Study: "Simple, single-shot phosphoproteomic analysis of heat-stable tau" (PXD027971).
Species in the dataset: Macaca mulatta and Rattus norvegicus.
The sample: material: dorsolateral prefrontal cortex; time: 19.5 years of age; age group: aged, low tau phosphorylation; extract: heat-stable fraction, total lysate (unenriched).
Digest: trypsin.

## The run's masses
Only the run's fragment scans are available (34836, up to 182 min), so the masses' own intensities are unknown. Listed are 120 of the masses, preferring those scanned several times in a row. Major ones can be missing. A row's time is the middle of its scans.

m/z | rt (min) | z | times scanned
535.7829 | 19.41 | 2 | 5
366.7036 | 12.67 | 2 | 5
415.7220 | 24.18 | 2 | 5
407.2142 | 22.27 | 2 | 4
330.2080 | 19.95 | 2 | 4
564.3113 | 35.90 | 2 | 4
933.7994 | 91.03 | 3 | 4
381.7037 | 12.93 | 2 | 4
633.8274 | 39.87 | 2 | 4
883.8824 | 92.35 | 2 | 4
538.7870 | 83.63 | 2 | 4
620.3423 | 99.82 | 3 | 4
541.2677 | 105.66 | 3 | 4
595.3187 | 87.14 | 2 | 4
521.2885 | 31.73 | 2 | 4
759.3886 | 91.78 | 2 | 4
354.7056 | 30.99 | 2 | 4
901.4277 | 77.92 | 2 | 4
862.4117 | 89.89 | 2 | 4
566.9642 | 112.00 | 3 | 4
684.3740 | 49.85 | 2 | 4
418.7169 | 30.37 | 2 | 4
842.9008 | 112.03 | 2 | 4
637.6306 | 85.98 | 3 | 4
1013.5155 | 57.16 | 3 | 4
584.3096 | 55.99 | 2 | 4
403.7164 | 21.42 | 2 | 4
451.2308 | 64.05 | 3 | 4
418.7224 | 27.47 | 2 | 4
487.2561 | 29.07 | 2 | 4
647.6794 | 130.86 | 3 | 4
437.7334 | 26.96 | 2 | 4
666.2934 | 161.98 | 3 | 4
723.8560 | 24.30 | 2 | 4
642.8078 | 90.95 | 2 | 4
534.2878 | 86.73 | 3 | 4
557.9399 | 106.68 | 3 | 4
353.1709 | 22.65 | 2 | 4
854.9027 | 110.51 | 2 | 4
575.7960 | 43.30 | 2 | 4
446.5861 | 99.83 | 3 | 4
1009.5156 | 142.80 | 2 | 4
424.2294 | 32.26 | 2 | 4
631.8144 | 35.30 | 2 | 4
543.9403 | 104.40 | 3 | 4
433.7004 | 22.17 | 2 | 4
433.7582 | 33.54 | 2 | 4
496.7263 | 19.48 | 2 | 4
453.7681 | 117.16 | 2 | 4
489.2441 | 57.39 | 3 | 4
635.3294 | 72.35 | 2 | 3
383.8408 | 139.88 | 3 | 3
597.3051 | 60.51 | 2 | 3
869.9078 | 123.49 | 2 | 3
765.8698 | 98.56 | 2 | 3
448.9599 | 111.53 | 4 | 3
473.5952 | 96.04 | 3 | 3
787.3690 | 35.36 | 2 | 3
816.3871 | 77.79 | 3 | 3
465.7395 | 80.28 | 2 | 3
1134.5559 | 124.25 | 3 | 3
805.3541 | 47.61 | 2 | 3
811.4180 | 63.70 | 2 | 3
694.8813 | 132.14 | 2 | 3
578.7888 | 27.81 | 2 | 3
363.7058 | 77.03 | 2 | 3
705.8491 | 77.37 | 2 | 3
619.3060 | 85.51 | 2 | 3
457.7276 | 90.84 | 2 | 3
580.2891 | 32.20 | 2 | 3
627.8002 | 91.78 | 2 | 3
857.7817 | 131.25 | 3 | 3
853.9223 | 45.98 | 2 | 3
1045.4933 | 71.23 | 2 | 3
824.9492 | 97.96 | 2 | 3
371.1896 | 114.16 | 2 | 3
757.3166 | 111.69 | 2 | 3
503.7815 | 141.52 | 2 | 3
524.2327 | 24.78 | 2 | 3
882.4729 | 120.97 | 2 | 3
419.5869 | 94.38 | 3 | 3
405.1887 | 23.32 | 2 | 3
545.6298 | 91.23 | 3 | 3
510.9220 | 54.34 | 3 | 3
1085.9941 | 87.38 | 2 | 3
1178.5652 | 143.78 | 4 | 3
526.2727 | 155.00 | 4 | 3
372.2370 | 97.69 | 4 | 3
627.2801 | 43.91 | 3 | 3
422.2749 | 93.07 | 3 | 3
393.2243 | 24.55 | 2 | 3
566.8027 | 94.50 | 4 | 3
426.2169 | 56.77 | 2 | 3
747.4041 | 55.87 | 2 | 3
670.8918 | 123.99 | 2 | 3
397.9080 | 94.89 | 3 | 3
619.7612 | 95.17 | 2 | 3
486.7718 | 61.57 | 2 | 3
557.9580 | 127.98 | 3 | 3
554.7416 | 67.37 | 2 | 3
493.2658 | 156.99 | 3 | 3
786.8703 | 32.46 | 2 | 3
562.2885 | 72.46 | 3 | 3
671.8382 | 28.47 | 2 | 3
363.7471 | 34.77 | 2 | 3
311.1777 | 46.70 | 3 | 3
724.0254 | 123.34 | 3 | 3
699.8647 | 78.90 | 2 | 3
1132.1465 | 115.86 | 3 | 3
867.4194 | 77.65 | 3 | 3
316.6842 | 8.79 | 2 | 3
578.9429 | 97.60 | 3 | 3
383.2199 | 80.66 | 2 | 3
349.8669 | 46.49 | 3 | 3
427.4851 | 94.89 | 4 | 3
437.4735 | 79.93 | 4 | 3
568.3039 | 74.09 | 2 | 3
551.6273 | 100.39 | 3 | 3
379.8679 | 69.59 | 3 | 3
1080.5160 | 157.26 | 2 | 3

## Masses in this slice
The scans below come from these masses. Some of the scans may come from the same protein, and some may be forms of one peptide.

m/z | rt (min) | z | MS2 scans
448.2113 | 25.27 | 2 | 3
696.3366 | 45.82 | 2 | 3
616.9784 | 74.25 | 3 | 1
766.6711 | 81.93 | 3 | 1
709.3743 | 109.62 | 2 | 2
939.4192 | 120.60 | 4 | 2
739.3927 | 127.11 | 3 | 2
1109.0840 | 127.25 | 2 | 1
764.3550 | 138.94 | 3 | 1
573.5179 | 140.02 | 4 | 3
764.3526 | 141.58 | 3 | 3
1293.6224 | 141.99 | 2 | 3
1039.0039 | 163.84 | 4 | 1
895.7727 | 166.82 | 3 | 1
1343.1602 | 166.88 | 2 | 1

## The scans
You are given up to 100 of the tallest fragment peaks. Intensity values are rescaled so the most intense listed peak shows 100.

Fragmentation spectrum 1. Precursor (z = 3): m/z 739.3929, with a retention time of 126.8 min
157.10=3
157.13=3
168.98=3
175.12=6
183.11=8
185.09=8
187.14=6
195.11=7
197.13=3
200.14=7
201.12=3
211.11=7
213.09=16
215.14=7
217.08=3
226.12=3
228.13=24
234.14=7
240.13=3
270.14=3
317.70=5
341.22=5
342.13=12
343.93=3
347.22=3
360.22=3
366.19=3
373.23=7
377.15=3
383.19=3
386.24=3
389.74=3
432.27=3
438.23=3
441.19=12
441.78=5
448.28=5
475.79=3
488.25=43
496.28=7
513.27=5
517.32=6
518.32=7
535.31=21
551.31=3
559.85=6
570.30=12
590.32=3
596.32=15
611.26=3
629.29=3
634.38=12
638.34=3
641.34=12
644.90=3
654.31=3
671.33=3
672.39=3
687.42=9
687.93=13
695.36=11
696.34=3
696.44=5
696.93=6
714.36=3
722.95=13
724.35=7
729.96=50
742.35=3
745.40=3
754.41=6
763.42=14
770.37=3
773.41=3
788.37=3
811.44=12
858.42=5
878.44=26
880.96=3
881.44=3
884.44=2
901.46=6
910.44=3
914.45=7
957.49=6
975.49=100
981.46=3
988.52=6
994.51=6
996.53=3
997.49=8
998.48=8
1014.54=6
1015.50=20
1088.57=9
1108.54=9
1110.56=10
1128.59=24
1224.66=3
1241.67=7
Peaks accounted for: y2 +SK at 234.14, y3 +L at 347.22, y4 +T at 448.28, y5 +S at 535.31, y6 +V at 634.38, y7 +E at 763.42, y8 +D at 878.44, y9 +P at 975.49, y9++ at 488.25, y10 +L at 1088.57, y14++ at 773.41, y16++ +NT at 880.96, b2 +LN at 228.13, b3 +L at 341.22, b6 +DNT at 671.33, b8 +KD at 914.45, b9 +T at 1015.50, b10 +L at 1128.59, b11 +L at 1241.67, y7-H2O at 745.40, y9-H2O at 957.49, b2-NH3 at 211.11, b4-H2O at 438.23, b6-NH3 at 654.31, b9-H2O at 997.49, b9-NH3 at 998.48, b10-H2O at 1110.56, b11-NH3 at 1224.66, a2 at 200.14, internal LS-H2O at 183.11, internal PD-CO at 185.09, internal TL-CO at 187.14, internal TL-H2O at 197.13, internal LS at 201.12, internal PD at 213.09, internal TL at 215.14, internal DT at 217.08, internal PDE at 342.13, internal PDEV at 441.19
Rank 1: LNLDNTKDTLLPDEVSTLSK
Probability correct: 99%

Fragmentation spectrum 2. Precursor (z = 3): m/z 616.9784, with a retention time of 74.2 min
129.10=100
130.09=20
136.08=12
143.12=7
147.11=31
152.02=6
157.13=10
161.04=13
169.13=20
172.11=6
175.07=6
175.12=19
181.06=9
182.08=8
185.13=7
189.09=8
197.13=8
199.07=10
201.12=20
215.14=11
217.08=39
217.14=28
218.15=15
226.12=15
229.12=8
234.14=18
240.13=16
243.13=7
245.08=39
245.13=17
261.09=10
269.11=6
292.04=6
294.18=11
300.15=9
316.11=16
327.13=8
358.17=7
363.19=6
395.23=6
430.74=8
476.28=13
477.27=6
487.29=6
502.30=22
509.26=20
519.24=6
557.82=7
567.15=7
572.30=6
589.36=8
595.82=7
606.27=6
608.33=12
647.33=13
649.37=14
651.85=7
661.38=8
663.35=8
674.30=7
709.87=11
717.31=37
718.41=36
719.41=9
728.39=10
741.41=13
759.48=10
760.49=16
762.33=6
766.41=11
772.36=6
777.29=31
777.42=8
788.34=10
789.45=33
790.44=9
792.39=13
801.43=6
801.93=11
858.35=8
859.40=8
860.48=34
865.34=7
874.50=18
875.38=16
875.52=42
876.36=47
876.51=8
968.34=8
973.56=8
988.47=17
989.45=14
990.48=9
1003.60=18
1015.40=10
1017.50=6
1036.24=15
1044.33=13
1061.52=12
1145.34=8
Peaks accounted for: y1 +K at 147.11, y2 +S at 234.14, y4 +IE at 476.28, y6 +GK at 661.38, y7 +G at 718.41, y8 +A at 789.45, y8++ at 395.23, y9 +A at 860.48, y9++ at 430.74, y10 +L at 973.56, y10++ at 487.29, b7 at 777.29, b8 +V at 876.36, b9 +L at 989.45, y1-H2O at 129.10, y1-NH3 at 130.09, b8-H2O at 858.35, a2 at 175.07
Rank 1: DSKEDSDVLAAGGKIESK
Probability correct: 99%

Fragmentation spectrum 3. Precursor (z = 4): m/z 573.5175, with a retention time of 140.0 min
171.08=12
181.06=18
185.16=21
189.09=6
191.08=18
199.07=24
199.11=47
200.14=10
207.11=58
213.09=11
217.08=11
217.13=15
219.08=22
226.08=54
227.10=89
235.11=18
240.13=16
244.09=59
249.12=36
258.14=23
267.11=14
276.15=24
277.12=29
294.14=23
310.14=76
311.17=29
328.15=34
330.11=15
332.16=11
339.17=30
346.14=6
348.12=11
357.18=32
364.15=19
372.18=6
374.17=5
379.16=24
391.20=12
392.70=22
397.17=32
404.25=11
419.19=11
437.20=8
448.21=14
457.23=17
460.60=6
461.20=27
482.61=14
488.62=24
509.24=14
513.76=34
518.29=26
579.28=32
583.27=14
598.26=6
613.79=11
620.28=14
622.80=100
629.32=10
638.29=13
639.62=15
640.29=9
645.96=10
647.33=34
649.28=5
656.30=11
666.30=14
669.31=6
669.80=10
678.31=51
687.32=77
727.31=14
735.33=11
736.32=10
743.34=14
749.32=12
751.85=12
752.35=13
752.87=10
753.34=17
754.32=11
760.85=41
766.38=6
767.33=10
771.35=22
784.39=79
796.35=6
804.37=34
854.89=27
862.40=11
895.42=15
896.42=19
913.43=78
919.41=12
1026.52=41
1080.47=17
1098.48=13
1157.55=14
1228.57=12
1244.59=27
Peaks accounted for: y2 +EK at 276.15, y3 +K at 404.25, y4 +N at 518.29, y5 +E at 647.33, y6 +H at 784.39, y6++ at 392.70, y7 +E at 913.43, y7++ at 457.23, y8 +I at 1026.52, y8++ at 513.76, y9 +M at 1157.55, y9++ at 579.28, y10 +S at 1244.59, y10++ at 622.80, y11++ +E at 687.32, y12++ +F at 760.85, y13++ +S at 804.37, y14++ +T at 854.89, y15++ +E at 919.41, b2 +EN at 244.09, b3 +L at 357.18, b5 +PE at 583.27, b7 +TS at 771.35, y2-H2O at 258.14, y5-H2O at 629.32, y6-H2O at 766.38, y7-H2O at 895.42, y7-NH3 at 896.42, y7-H2O++ at 448.21, y10-H2O++ at 613.79, y11-H2O++ at 678.31, y12-H2O++ at 751.85, b2-H2O at 226.08, b3-H2O at 339.17, b4-NH3 at 437.20, b6-H2O at 666.30, b7-H2O at 753.34, b7-NH3 at 754.32, internal TS-H2O at 171.08, internal TS at 189.09, internal SM-CO at 191.08, internal ES-H2O at 199.07, internal PE-CO at 199.11, internal SF-CO at 207.11, internal ES at 217.08, internal SM at 219.08, internal PE at 227.10, internal SF at 235.11, internal FE-CO at 249.12, internal EH at 267.11, internal FE at 277.12, internal PET-H2O at 310.14, internal PET at 328.15, internal ESM-H2O at 330.11, internal SMI at 332.16, internal SFE-H2O at 346.14, internal ESM at 348.12, internal SFE at 364.15, internal ENK at 372.18, internal MIE at 374.17, internal ESMI at 461.20, y12-H2O++ iso1 at 752.35
Rank 1: ENLPETSFESMIEHENKEK
Probability correct: 99%

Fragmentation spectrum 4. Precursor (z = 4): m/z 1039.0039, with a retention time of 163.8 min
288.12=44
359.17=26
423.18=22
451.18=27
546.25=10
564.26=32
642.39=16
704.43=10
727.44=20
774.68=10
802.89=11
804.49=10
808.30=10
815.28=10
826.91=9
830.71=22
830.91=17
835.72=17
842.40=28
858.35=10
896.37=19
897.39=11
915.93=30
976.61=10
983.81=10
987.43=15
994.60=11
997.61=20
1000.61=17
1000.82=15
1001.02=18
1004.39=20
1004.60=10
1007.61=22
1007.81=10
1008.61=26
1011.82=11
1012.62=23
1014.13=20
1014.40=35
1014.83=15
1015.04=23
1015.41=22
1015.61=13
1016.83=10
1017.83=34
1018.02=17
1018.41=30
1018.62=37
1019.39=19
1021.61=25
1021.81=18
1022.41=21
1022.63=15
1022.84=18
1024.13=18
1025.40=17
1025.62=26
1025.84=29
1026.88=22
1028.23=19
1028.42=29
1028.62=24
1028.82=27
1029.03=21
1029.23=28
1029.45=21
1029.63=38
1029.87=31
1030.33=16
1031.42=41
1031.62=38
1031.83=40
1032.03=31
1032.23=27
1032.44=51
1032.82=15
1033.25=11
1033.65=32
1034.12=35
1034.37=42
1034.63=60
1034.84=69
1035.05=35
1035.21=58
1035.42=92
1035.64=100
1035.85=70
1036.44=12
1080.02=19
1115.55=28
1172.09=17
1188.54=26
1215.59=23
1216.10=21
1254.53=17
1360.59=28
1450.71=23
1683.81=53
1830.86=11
Peaks accounted for: y10 at 1188.54, y12 +GD at 1360.59, y15 +PLL at 1683.81, y15++ at 842.40, y16 +F at 1830.86, y16++ at 915.93, y19++ +TNI at 1080.02, y20++ +A at 1115.55, y21++ +I at 1172.09, y22++ +S at 1215.59, b3 +SEA at 288.12, b4 +Y at 451.18, b5 +I at 564.26, b8 +TC(+57.02)A at 896.37, b11 +PFN at 1254.53, y6-NH3++ at 359.17, b5-H2O at 546.25, a4 at 423.18
Rank 1: SEAYITC(+57.02)APFNPAATESIATNIFPLLGDHTSENKTDEK
Probability correct: 90%

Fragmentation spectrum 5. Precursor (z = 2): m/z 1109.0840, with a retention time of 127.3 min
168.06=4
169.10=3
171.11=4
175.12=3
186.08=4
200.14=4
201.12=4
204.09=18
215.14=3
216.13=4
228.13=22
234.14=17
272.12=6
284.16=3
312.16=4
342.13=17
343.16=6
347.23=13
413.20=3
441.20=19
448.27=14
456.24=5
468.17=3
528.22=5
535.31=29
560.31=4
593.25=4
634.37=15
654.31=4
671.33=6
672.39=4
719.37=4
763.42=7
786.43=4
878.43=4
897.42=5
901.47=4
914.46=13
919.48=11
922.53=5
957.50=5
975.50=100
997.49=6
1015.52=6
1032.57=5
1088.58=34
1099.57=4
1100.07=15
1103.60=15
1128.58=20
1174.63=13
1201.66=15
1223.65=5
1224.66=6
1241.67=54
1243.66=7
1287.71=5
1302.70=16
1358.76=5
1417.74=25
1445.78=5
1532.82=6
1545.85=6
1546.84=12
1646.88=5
Peaks accounted for: y2 +SK at 234.14, y3 +L at 347.23, y4 +T at 448.27, y5 +S at 535.31, y6 +V at 634.37, y7 +E at 763.42, y8 +D at 878.43, y9 +P at 975.50, y10 +L at 1088.58, y11 +L at 1201.66, y12 +T at 1302.70, y13 +D at 1417.74, y14 +K at 1545.85, y15 +T at 1646.88, b2 +LN at 228.13, b4 +LD at 456.24, b6 +NT at 671.33, b8 +KD at 914.46, b9 +T at 1015.52, b10 +L at 1128.58, b11 +L at 1241.67, y2-H2O at 216.13, y9-H2O at 957.50, b6-NH3 at 654.31, b8-NH3 at 897.42, b9-H2O at 997.49, b11-H2O at 1223.65, a2 at 200.14, parent-H2O++ at 1099.57, parent-NH3++ at 1100.07, internal LS at 201.12, internal TL at 215.14, internal PDE at 342.13, internal NLD at 343.16, internal PDEV at 441.20, internal PDEVS at 528.22, b11-H2O iso1 at 1224.66, y14 iso1 at 1546.84
Rank 1: LNLDNTKDTLLPDEVSTLSK as its M+1 isotope
Probability correct: 99%

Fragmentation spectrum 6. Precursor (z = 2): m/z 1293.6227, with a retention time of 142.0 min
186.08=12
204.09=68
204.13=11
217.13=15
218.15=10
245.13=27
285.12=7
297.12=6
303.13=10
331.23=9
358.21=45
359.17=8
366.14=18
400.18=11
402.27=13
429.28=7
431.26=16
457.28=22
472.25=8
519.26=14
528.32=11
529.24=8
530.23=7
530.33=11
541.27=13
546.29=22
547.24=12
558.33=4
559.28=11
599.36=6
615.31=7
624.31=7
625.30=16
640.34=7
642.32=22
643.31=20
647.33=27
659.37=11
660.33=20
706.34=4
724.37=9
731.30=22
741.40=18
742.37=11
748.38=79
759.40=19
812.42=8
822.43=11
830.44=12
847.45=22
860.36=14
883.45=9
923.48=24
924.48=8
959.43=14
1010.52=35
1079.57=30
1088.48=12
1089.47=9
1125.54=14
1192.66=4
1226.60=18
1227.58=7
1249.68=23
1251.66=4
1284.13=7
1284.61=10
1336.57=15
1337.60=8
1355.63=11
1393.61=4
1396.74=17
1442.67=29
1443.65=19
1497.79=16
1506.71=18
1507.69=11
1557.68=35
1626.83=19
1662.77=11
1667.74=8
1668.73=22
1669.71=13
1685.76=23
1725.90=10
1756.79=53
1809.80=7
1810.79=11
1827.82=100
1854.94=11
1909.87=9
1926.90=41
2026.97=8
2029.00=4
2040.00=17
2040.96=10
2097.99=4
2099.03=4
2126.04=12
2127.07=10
Peaks accounted for: y2 +GK at 204.13, y4 +NL at 431.26, y5 +D at 546.29, y6 +T at 647.33, y7 +T at 748.38, y8 +V at 847.45, y9 +Y at 1010.52, y10 +D at 1125.54, y11 +T at 1226.60, y12 +E at 1355.63, y13 +S at 1442.67, y14 +D at 1557.68, y15 +Q at 1685.76, y16 +A at 1756.79, y17 +A at 1827.82, y18 +V at 1926.90, y19 +L at 2040.00, b3 +TSN at 303.13, b4 +P at 400.18, b5 +F at 547.24, b6 +L at 660.33, b7 +V at 759.40, b8 +A at 830.44, b19 at 2040.96, y15-H2O at 1667.74, y15-NH3 at 1668.73, y17-H2O at 1809.80, y17-NH3 at 1810.79, y18-NH3 at 1909.87, b3-H2O at 285.12, b5-H2O at 529.24, b5-NH3 at 530.23, b6-H2O at 642.32, b6-NH3 at 643.31, b7-H2O at 741.40, b7-NH3 at 742.37, b8-H2O at 812.42, a5 at 519.26, parent-H2O++ at 1284.61, internal PF-CO at 217.13, internal PF at 245.13, internal PFL at 358.21, internal NPF at 359.17, internal PFLV at 457.28, internal NPFL at 472.25, internal PFLVA at 528.32, internal PFLVAA at 599.36
Rank 1: TSNPFLVAAQDSETDYVTTDNLGK
Probability correct: 90%

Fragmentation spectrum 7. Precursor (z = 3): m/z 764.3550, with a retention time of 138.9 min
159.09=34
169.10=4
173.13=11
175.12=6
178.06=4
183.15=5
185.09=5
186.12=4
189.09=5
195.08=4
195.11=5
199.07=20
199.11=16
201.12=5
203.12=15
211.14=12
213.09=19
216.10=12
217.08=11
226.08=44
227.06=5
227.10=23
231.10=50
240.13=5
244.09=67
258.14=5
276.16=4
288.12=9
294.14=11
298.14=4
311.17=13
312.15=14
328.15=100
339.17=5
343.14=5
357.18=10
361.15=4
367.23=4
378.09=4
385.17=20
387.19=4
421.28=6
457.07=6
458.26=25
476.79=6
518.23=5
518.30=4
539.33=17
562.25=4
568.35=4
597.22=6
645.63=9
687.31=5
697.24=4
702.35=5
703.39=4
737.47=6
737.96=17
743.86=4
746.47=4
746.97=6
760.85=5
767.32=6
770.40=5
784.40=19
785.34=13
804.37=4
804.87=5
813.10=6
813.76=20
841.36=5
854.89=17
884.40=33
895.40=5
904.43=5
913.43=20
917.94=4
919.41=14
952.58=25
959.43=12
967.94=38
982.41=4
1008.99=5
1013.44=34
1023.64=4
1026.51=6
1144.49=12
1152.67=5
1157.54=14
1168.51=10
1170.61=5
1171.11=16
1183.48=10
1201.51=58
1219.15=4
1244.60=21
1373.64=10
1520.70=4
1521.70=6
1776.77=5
The same neutral mass as scan 3, in a different charge state. Shared peaks include scan 3's y7, y8, y10, y11++, y12++, y13++, y14++ and y15++.
Peaks accounted for: y4 at 518.30, y6 +HE at 784.40, y7 +E at 913.43, y8 +I at 1026.51, y10 +SM at 1244.60, y11 +E at 1373.64, y11++ at 687.31, y12 +F at 1520.70, y12++ at 760.85, y13++ +S at 804.37, y14++ +T at 854.89, y15++ +E at 919.41, y16++ +P at 967.94, y16+++ at 645.63, b2 +EN at 244.09, b3 +L at 357.18, y2-H2O at 258.14, y16-NH3++ at 959.43, b2-H2O at 226.08, b2-NH3 at 227.06, b3-H2O at 339.17, a2 at 216.10, internal PET at 328.15, internal PETSF at 562.25, y13++ iso1 at 804.87, y12 iso1 at 1521.70
Rank 1: ENLPETSFESMIEHENKEK
Probability correct: 99%

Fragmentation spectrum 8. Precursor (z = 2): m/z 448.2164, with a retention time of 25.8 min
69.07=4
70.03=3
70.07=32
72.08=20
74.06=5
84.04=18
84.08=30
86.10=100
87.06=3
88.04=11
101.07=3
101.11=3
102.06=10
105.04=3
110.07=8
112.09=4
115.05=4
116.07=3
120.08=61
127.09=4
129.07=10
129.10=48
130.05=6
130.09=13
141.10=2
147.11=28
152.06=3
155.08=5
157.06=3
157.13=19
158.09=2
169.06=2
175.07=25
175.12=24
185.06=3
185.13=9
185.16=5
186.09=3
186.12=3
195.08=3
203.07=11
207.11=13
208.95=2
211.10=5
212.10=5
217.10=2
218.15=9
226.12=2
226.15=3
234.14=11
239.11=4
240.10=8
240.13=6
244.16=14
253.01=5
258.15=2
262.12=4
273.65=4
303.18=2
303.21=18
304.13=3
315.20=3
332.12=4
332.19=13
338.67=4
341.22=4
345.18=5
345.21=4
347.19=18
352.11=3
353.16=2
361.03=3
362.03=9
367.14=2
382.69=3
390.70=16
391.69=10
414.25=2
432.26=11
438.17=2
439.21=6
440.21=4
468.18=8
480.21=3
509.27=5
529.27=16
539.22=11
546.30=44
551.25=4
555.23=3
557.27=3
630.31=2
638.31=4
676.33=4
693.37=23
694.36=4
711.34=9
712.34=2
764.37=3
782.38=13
Peaks accounted for: y1 +R at 175.12, y2 +K at 303.21, y3 +E at 432.26, y4 +N at 546.30, y4++ at 273.65, y5 +F at 693.37, y5++ at 347.19, y6++ +S at 390.70, b2 +DS at 203.07, y1-NH3 at 158.09, y3-H2O at 414.25, y4-NH3 at 529.27, y5-NH3++ at 338.67, b2-H2O at 185.06, b3-H2O at 332.12, a1 at 88.04, a2 at 175.07, parent-H2O++ at 439.21, imm E-H2O at 84.04, imm K-NH3 at 84.08, imm N at 87.06, imm K at 101.11, imm E at 102.06, imm R-NH3 at 112.09, imm F at 120.08
Rank 1: DSFNEKR
Probability correct: 99%

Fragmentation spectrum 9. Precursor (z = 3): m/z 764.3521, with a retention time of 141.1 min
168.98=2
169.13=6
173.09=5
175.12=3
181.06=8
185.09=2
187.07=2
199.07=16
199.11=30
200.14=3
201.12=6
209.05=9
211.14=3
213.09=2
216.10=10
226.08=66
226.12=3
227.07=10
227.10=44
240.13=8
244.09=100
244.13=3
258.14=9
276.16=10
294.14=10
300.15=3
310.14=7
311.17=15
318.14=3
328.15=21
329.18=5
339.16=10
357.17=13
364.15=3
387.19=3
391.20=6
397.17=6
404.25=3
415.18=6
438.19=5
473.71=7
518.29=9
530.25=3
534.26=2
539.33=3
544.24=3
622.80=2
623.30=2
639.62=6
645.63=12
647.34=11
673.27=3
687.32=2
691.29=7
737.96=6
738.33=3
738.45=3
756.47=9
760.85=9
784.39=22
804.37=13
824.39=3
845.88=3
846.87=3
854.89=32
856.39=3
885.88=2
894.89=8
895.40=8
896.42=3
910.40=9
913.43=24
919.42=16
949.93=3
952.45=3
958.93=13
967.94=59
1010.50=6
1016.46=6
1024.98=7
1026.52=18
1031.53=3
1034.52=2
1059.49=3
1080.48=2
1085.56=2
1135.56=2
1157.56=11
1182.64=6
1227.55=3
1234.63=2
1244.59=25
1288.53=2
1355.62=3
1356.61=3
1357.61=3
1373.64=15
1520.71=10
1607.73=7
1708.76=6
The same neutral mass as scan 3, in a different charge state. Recurring here: that scan's y9, y10, y10++, y11++, y12++, y13++, y14++ and y15++.
Peaks accounted for: y2 +EK at 276.16, y3 +K at 404.25, y4 +N at 518.29, y5 +E at 647.34, y6 +H at 784.39, y7 +E at 913.43, y8 +I at 1026.52, y9 +M at 1157.56, y10 +S at 1244.59, y10++ at 622.80, y11 +E at 1373.64, y11++ at 687.32, y12 +F at 1520.71, y12++ at 760.85, y13 +S at 1607.73, y13++ at 804.37, y14 +T at 1708.76, y14++ at 854.89, y15++ +E at 919.42, y16++ +P at 967.94, y16+++ at 645.63, b2 +EN at 244.09, b3 +L at 357.17, y2-H2O at 258.14, y7-NH3 at 896.42, y10-NH3 at 1227.55, y11-H2O at 1355.62, y11-NH3 at 1356.61, y14-H2O++ at 845.88, y15-H2O++ at 910.40, y16-H2O++ at 958.93, b2-H2O at 226.08, b2-NH3 at 227.07, b3-H2O at 339.16, a2 at 216.10, a3 at 329.18, internal PE-CO at 199.11, internal LP at 211.14, internal PE at 227.10, internal PET-H2O at 310.14, internal PET at 328.15, internal SFE at 364.15, internal PETS at 415.18, internal PETSFE at 691.29, y10++ iso1 at 623.30, y11-NH3 iso1 at 1357.61
Rank 1: ENLPETSFESMIEHENKEK
Probability correct: 99%

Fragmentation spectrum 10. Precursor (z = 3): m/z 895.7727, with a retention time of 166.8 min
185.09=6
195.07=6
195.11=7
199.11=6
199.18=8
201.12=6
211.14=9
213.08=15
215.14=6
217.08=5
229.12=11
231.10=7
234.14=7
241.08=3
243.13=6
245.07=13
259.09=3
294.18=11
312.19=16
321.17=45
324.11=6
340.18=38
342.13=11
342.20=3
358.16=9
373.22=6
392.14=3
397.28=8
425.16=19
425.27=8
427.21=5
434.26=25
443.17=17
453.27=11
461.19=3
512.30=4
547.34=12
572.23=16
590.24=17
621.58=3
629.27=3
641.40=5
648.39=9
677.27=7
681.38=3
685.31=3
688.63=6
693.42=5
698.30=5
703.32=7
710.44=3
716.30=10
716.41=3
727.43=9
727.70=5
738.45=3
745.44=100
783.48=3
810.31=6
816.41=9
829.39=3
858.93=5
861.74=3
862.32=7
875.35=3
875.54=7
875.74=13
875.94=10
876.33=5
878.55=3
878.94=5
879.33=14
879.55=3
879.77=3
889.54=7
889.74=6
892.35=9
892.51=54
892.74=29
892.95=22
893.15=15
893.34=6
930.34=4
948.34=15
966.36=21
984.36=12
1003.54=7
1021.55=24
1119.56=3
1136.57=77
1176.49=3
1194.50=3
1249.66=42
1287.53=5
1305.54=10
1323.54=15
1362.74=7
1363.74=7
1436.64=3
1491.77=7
Peaks accounted for: y2 +SK at 234.14, y3 +S at 321.17, y4 +I at 434.26, y5 +L at 547.34, y6 +T at 648.39, y7 +P at 745.44, y7++ at 373.22, y8 +F at 892.51, y9 +E at 1021.55, y10 +D at 1136.57, y11 +I at 1249.66, y12 +I at 1362.74, y13 +E at 1491.77, b2 +ET at 231.10, b4 +ET at 461.19, b7 +FSD at 810.31, b9 +SS at 984.36, b11 +PI at 1194.50, b12 +E at 1323.54, b13 +I at 1436.64, y7-H2O at 727.43, y9-H2O at 1003.54, b2-H2O at 213.08, b3-H2O at 342.13, b4-H2O at 443.17, b5-H2O at 590.24, b6-H2O at 677.27, b8-H2O at 879.33, b9-H2O at 966.36, b11-H2O at 1176.49, b12-H2O at 1305.54, internal SP at 185.09, internal PT at 199.11, internal IS at 201.12, internal PI at 211.14, internal TL at 215.14, internal DE-CO at 217.08, internal ID at 229.12, internal IE at 243.13, internal DE at 245.07, internal PTL-H2O at 294.18, internal PTL at 312.19, internal PIE at 340.18, internal IID at 342.20, internal IDE at 358.16, internal DEF at 392.14, internal PTLI at 425.27, internal SPIE at 427.21, internal PIEI at 453.27, internal PTLIS at 512.30, internal PIEIID at 681.38, y12 iso1 at 1363.74
Rank 1: ETETFSDSSPIEIIDEFPTLISSK
Probability correct: 99%

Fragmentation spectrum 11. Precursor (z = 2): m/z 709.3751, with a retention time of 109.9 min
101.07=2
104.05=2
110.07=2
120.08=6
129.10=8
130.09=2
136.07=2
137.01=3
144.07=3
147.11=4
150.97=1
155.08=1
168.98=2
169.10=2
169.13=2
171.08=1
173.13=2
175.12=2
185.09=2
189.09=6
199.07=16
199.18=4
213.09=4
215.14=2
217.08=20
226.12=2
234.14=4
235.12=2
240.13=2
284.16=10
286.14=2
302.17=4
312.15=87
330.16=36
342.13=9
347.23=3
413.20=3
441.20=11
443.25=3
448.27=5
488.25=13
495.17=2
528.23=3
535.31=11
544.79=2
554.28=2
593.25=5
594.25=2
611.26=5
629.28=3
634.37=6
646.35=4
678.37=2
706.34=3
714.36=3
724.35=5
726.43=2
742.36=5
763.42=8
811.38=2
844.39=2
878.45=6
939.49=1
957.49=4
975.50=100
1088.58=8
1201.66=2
Against scan 1, this peptide measures about 798.42 Da lighter. The peaks in common include that scan's y4, y5, y6, y7, y8, y9, y9++ and y10. Shifted by that mass: that scan's b9 to 217.08 (b2 here), b10 to 330.16 (b3 here), b11 to 443.25 (b4 here).
Peaks accounted for: y1 +K at 147.11, y2 +S at 234.14, y3 +L at 347.23, y4 +T at 448.27, y5 +S at 535.31, y6 +V at 634.37, y7 +E at 763.42, y8 +D at 878.45, y9 +P at 975.50, y9++ at 488.25, y10 +L at 1088.58, y10++ at 544.79, y11 +L at 1201.66, b2 +DT at 217.08, b3 +L at 330.16, b4 +L at 443.25, y1-H2O at 129.10, y1-NH3 at 130.09, y9-H2O at 957.49, b2-H2O at 199.07, b3-H2O at 312.15, a2 at 189.09, a3 at 302.17, internal PD-CO at 185.09, internal PD at 213.09, internal TL at 215.14, internal PDE at 342.13, internal PDEV at 441.20, internal PDEVS at 528.23, internal PDEVST at 629.28
Rank 1: DTLLPDEVSTLSK
Probability correct: 99%

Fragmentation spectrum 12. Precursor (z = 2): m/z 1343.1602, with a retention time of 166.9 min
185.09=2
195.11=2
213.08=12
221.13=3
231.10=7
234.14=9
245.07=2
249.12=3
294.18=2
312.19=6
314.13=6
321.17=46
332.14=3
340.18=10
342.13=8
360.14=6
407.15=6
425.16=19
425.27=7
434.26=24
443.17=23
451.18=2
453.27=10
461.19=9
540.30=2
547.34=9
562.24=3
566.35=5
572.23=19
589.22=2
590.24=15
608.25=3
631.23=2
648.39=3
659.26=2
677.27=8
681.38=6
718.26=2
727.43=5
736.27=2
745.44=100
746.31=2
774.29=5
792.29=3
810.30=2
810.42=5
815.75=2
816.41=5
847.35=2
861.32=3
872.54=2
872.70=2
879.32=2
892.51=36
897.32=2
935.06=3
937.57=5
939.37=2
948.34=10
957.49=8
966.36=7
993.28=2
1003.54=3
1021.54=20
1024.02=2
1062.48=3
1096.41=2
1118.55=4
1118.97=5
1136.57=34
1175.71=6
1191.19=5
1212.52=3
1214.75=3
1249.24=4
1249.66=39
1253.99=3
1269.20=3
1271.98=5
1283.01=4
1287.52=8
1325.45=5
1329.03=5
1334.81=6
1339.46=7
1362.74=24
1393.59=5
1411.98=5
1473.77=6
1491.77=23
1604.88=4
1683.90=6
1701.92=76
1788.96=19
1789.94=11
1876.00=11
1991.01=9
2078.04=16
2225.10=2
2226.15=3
The same neutral mass as scan 10, in a different charge state and at about the same time. Shared peaks include scan 10's y6, y7, y8, y9, y10, y11, y12 and y13.
Peaks accounted for: y2 +SK at 234.14, y3 +S at 321.17, y4 +I at 434.26, y5 +L at 547.34, y6 +T at 648.39, y7 +P at 745.44, y8 +F at 892.51, y9 +E at 1021.54, y10 +D at 1136.57, y11 +I at 1249.66, y12 +I at 1362.74, y13 +E at 1491.77, y14 +I at 1604.88, y15 +P at 1701.92, y16 +S at 1788.96, y17 +S at 1876.00, y18 +D at 1991.01, y19 +S at 2078.04, y20 +F at 2225.10, b2 +ET at 231.10, b4 +ET at 461.19, b5 +F at 608.25, y7-H2O at 727.43, y9-H2O at 1003.54, y13-H2O at 1473.77, y15-H2O at 1683.90, b2-H2O at 213.08, b3-H2O at 342.13, b4-H2O at 443.17, b5-H2O at 590.24, b6-H2O at 677.27, b7-H2O at 792.29, b8-H2O at 879.32, b9-H2O at 966.36, a3 at 332.14, internal SP at 185.09, internal TF-CO at 221.13, internal DE at 245.07, internal TF at 249.12, internal PTL-H2O at 294.18, internal PTL at 312.19, internal PIE at 340.18, internal PTLI at 425.27, internal TFSD at 451.18, internal PIEI at 453.27, internal PIEII at 566.35, internal PIEIID at 681.38
Rank 1: ETETFSDSSPIEIIDEFPTLISSK
Probability correct: 99%

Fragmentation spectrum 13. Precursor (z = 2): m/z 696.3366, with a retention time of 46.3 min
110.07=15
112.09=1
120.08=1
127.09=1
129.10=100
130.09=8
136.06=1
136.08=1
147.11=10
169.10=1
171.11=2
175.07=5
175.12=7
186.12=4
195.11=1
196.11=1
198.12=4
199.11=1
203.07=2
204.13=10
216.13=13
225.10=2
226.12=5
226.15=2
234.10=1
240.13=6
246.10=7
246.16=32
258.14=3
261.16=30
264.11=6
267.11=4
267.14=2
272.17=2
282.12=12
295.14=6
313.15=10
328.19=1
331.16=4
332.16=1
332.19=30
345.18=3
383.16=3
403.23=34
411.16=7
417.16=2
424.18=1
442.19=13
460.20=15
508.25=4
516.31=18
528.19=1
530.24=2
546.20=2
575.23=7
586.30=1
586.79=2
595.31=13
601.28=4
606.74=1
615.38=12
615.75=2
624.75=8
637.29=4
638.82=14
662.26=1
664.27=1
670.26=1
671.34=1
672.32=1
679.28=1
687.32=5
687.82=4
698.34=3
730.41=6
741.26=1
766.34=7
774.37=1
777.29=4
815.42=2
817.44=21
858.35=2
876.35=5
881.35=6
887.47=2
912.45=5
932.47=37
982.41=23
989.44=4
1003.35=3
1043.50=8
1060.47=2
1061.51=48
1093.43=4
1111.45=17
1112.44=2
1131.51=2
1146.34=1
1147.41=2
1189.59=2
Compared with scan 2, this peptide measures about 457.25 Da lighter. The peaks in common include that scan's b7, b8, b9 and y1. Moved by the same mass: that scan's y6 to 204.13 (y2 here), y7 to 261.16 (y3 here), y8 to 332.19 (y4 here), y9 to 403.23 (y5 here), y10 to 516.31 (y6 here).
Peaks accounted for: y1 +K at 147.11, y2 +G at 204.13, y3 +G at 261.16, y4 +A at 332.19, y5 +A at 403.23, y6 +L at 516.31, y7 +V at 615.38, y8 +D at 730.41, y9 +S at 817.44, y10 +D at 932.47, y11 +E at 1061.51, y12 +K at 1189.59, y12++ at 595.31, y13++ +S at 638.82, b2 +DS at 203.07, b3 +K at 331.16, b4 +E at 460.20, b5 +D at 575.23, b6 +S at 662.26, b7 +D at 777.29, b8 +V at 876.35, b9 +L at 989.44, b10 +A at 1060.47, b11 +A at 1131.51, y1-H2O at 129.10, y1-NH3 at 130.09, y2-H2O at 186.12, y11-H2O at 1043.50, y12-H2O++ at 586.30, y12-NH3++ at 586.79, b3-H2O at 313.15, b4-H2O at 442.19, b8-H2O at 858.35, a2 at 175.07, parent-H2O++ at 687.32, parent-NH3++ at 687.82, internal SK-H2O at 198.12, internal SK at 216.13, internal KE-H2O at 240.13, internal KE at 258.14, internal DVL at 328.19, internal SKE at 345.18, internal DSDV at 417.16
Rank 1: DSKEDSDVLAAGGK
Probability correct: 99%

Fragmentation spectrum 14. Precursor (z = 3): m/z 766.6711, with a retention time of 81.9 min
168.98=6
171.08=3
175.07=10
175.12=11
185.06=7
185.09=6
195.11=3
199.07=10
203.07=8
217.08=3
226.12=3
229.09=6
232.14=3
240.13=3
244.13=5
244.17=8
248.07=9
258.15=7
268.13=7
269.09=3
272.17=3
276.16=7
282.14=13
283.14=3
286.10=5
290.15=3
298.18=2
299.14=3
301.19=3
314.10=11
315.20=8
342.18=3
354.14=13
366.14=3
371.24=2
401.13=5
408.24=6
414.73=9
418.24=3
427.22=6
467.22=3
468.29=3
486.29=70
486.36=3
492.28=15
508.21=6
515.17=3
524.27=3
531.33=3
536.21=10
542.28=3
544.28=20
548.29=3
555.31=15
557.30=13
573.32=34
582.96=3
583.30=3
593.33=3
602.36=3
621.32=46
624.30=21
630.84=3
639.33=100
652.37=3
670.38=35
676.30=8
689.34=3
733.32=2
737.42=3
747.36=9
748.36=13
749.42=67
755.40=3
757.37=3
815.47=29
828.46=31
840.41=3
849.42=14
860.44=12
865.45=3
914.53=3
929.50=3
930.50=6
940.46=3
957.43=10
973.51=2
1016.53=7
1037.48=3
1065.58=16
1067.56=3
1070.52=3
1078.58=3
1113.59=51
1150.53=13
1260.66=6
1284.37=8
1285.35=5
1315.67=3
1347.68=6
Peaks accounted for: y1 +R at 175.12, y2 +D at 290.15, y3 +K at 418.24, y4 +I at 531.33, y5 +A at 602.36, y7 +PE at 828.46, y7++ at 414.73, y8 +T at 929.50, y9 +S at 1016.53, y10 +P at 1113.59, y10++ at 557.30, y11 +F at 1260.66, y11++ at 630.84, y12 +S at 1347.68, b2 +DS at 203.07, y10-H2O++ at 548.29, b2-H2O at 185.06, b3-H2O at 314.10, b4-H2O at 401.13, a2 at 175.07
Rank 1: DSESSNDDTSFPSTPEAIKDR
Probability correct: 99%

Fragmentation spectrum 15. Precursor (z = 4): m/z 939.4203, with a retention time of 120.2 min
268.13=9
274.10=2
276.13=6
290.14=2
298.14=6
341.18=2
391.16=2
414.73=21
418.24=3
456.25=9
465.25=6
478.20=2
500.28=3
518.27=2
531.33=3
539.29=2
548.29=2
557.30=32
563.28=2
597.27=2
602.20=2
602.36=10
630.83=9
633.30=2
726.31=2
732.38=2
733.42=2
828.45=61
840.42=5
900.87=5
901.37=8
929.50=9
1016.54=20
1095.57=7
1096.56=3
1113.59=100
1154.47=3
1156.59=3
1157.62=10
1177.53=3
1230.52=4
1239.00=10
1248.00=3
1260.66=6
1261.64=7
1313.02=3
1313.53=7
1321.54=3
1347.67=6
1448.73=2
Against scan 14, this peptide measures about 1456.66 Da heavier. The peaks in common include that scan's y7++, y8, y9, y10, y10++, y11, y11++ and y12.
Peaks accounted for: y2 +DR at 290.14, y3 +K at 418.24, y4 +I at 531.33, y5 +A at 602.36, y7 +PE at 828.45, y7++ at 414.73, y8 +T at 929.50, y8++ at 465.25, y9 +S at 1016.54, y10 +P at 1113.59, y10++ at 557.30, y11 +F at 1260.66, y11++ at 630.83, y12 +S at 1347.67, y13 +T at 1448.73, b3 +GFA at 276.13, b4 +D at 391.16, b5 +S at 478.20, b23++ at 1248.00, b24++ +F at 1321.54, y8-H2O++ at 456.25, y10-H2O at 1095.57, y10-NH3 at 1096.56, y10-H2O++ at 548.29, b23-H2O++ at 1239.00, b24-NH3++ at 1313.02, internal ADS at 274.10, internal PEA at 298.14, b24-NH3++ iso1 at 1313.53
Rank 1: GFADSLEQTNHEKDSESSNDDTSFPSTPEAIKDR
Probability correct: 90%

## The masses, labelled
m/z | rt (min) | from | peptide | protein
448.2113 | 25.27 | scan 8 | DSFNEKR | RTN4
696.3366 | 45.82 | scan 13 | DSKEDSDVLAAGGK | RTN4
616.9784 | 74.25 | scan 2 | DSKEDSDVLAAGGKIESK | RTN4
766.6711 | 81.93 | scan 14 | DSESSNDDTSFPSTPEAIKDR | RTN4
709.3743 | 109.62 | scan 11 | DTLLPDEVSTLSK | RTN4
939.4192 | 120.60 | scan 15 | GFADSLEQTNHEKDSESSNDDTSFPSTPEAIKDR | RTN4
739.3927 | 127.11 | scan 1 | LNLDNTKDTLLPDEVSTLSK | RTN4
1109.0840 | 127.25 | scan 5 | LNLDNTKDTLLPDEVSTLSK as its M+1 isotope | RTN4
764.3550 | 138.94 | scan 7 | ENLPETSFESMIEHENKEK | RTN4
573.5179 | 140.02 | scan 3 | ENLPETSFESMIEHENKEK | RTN4
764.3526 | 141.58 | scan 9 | ENLPETSFESMIEHENKEK | RTN4
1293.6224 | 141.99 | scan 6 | TSNPFLVAAQDSETDYVTTDNLGK | RTN4
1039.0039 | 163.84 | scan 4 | SEAYITC(+57.02)APFNPAATESIATNIFPLLGDHTSENKTDEK | RTN4
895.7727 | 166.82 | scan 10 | ETETFSDSSPIEIIDEFPTLISSK | RTN4
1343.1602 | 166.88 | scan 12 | ETETFSDSSPIEIIDEFPTLISSK | RTN4

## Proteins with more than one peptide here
- Scans 1, 2, 3, 4, 5, 6, 7, 8, 9, 10, 11, 12, 13, 14 and 15: 11 peptides of Reticulon (RTN4, F6UZQ6). These scans cover residues 368-374, 399-416, 425-496, 515-538, 770-788, 806-825 and 856-879 of its 1193 residues.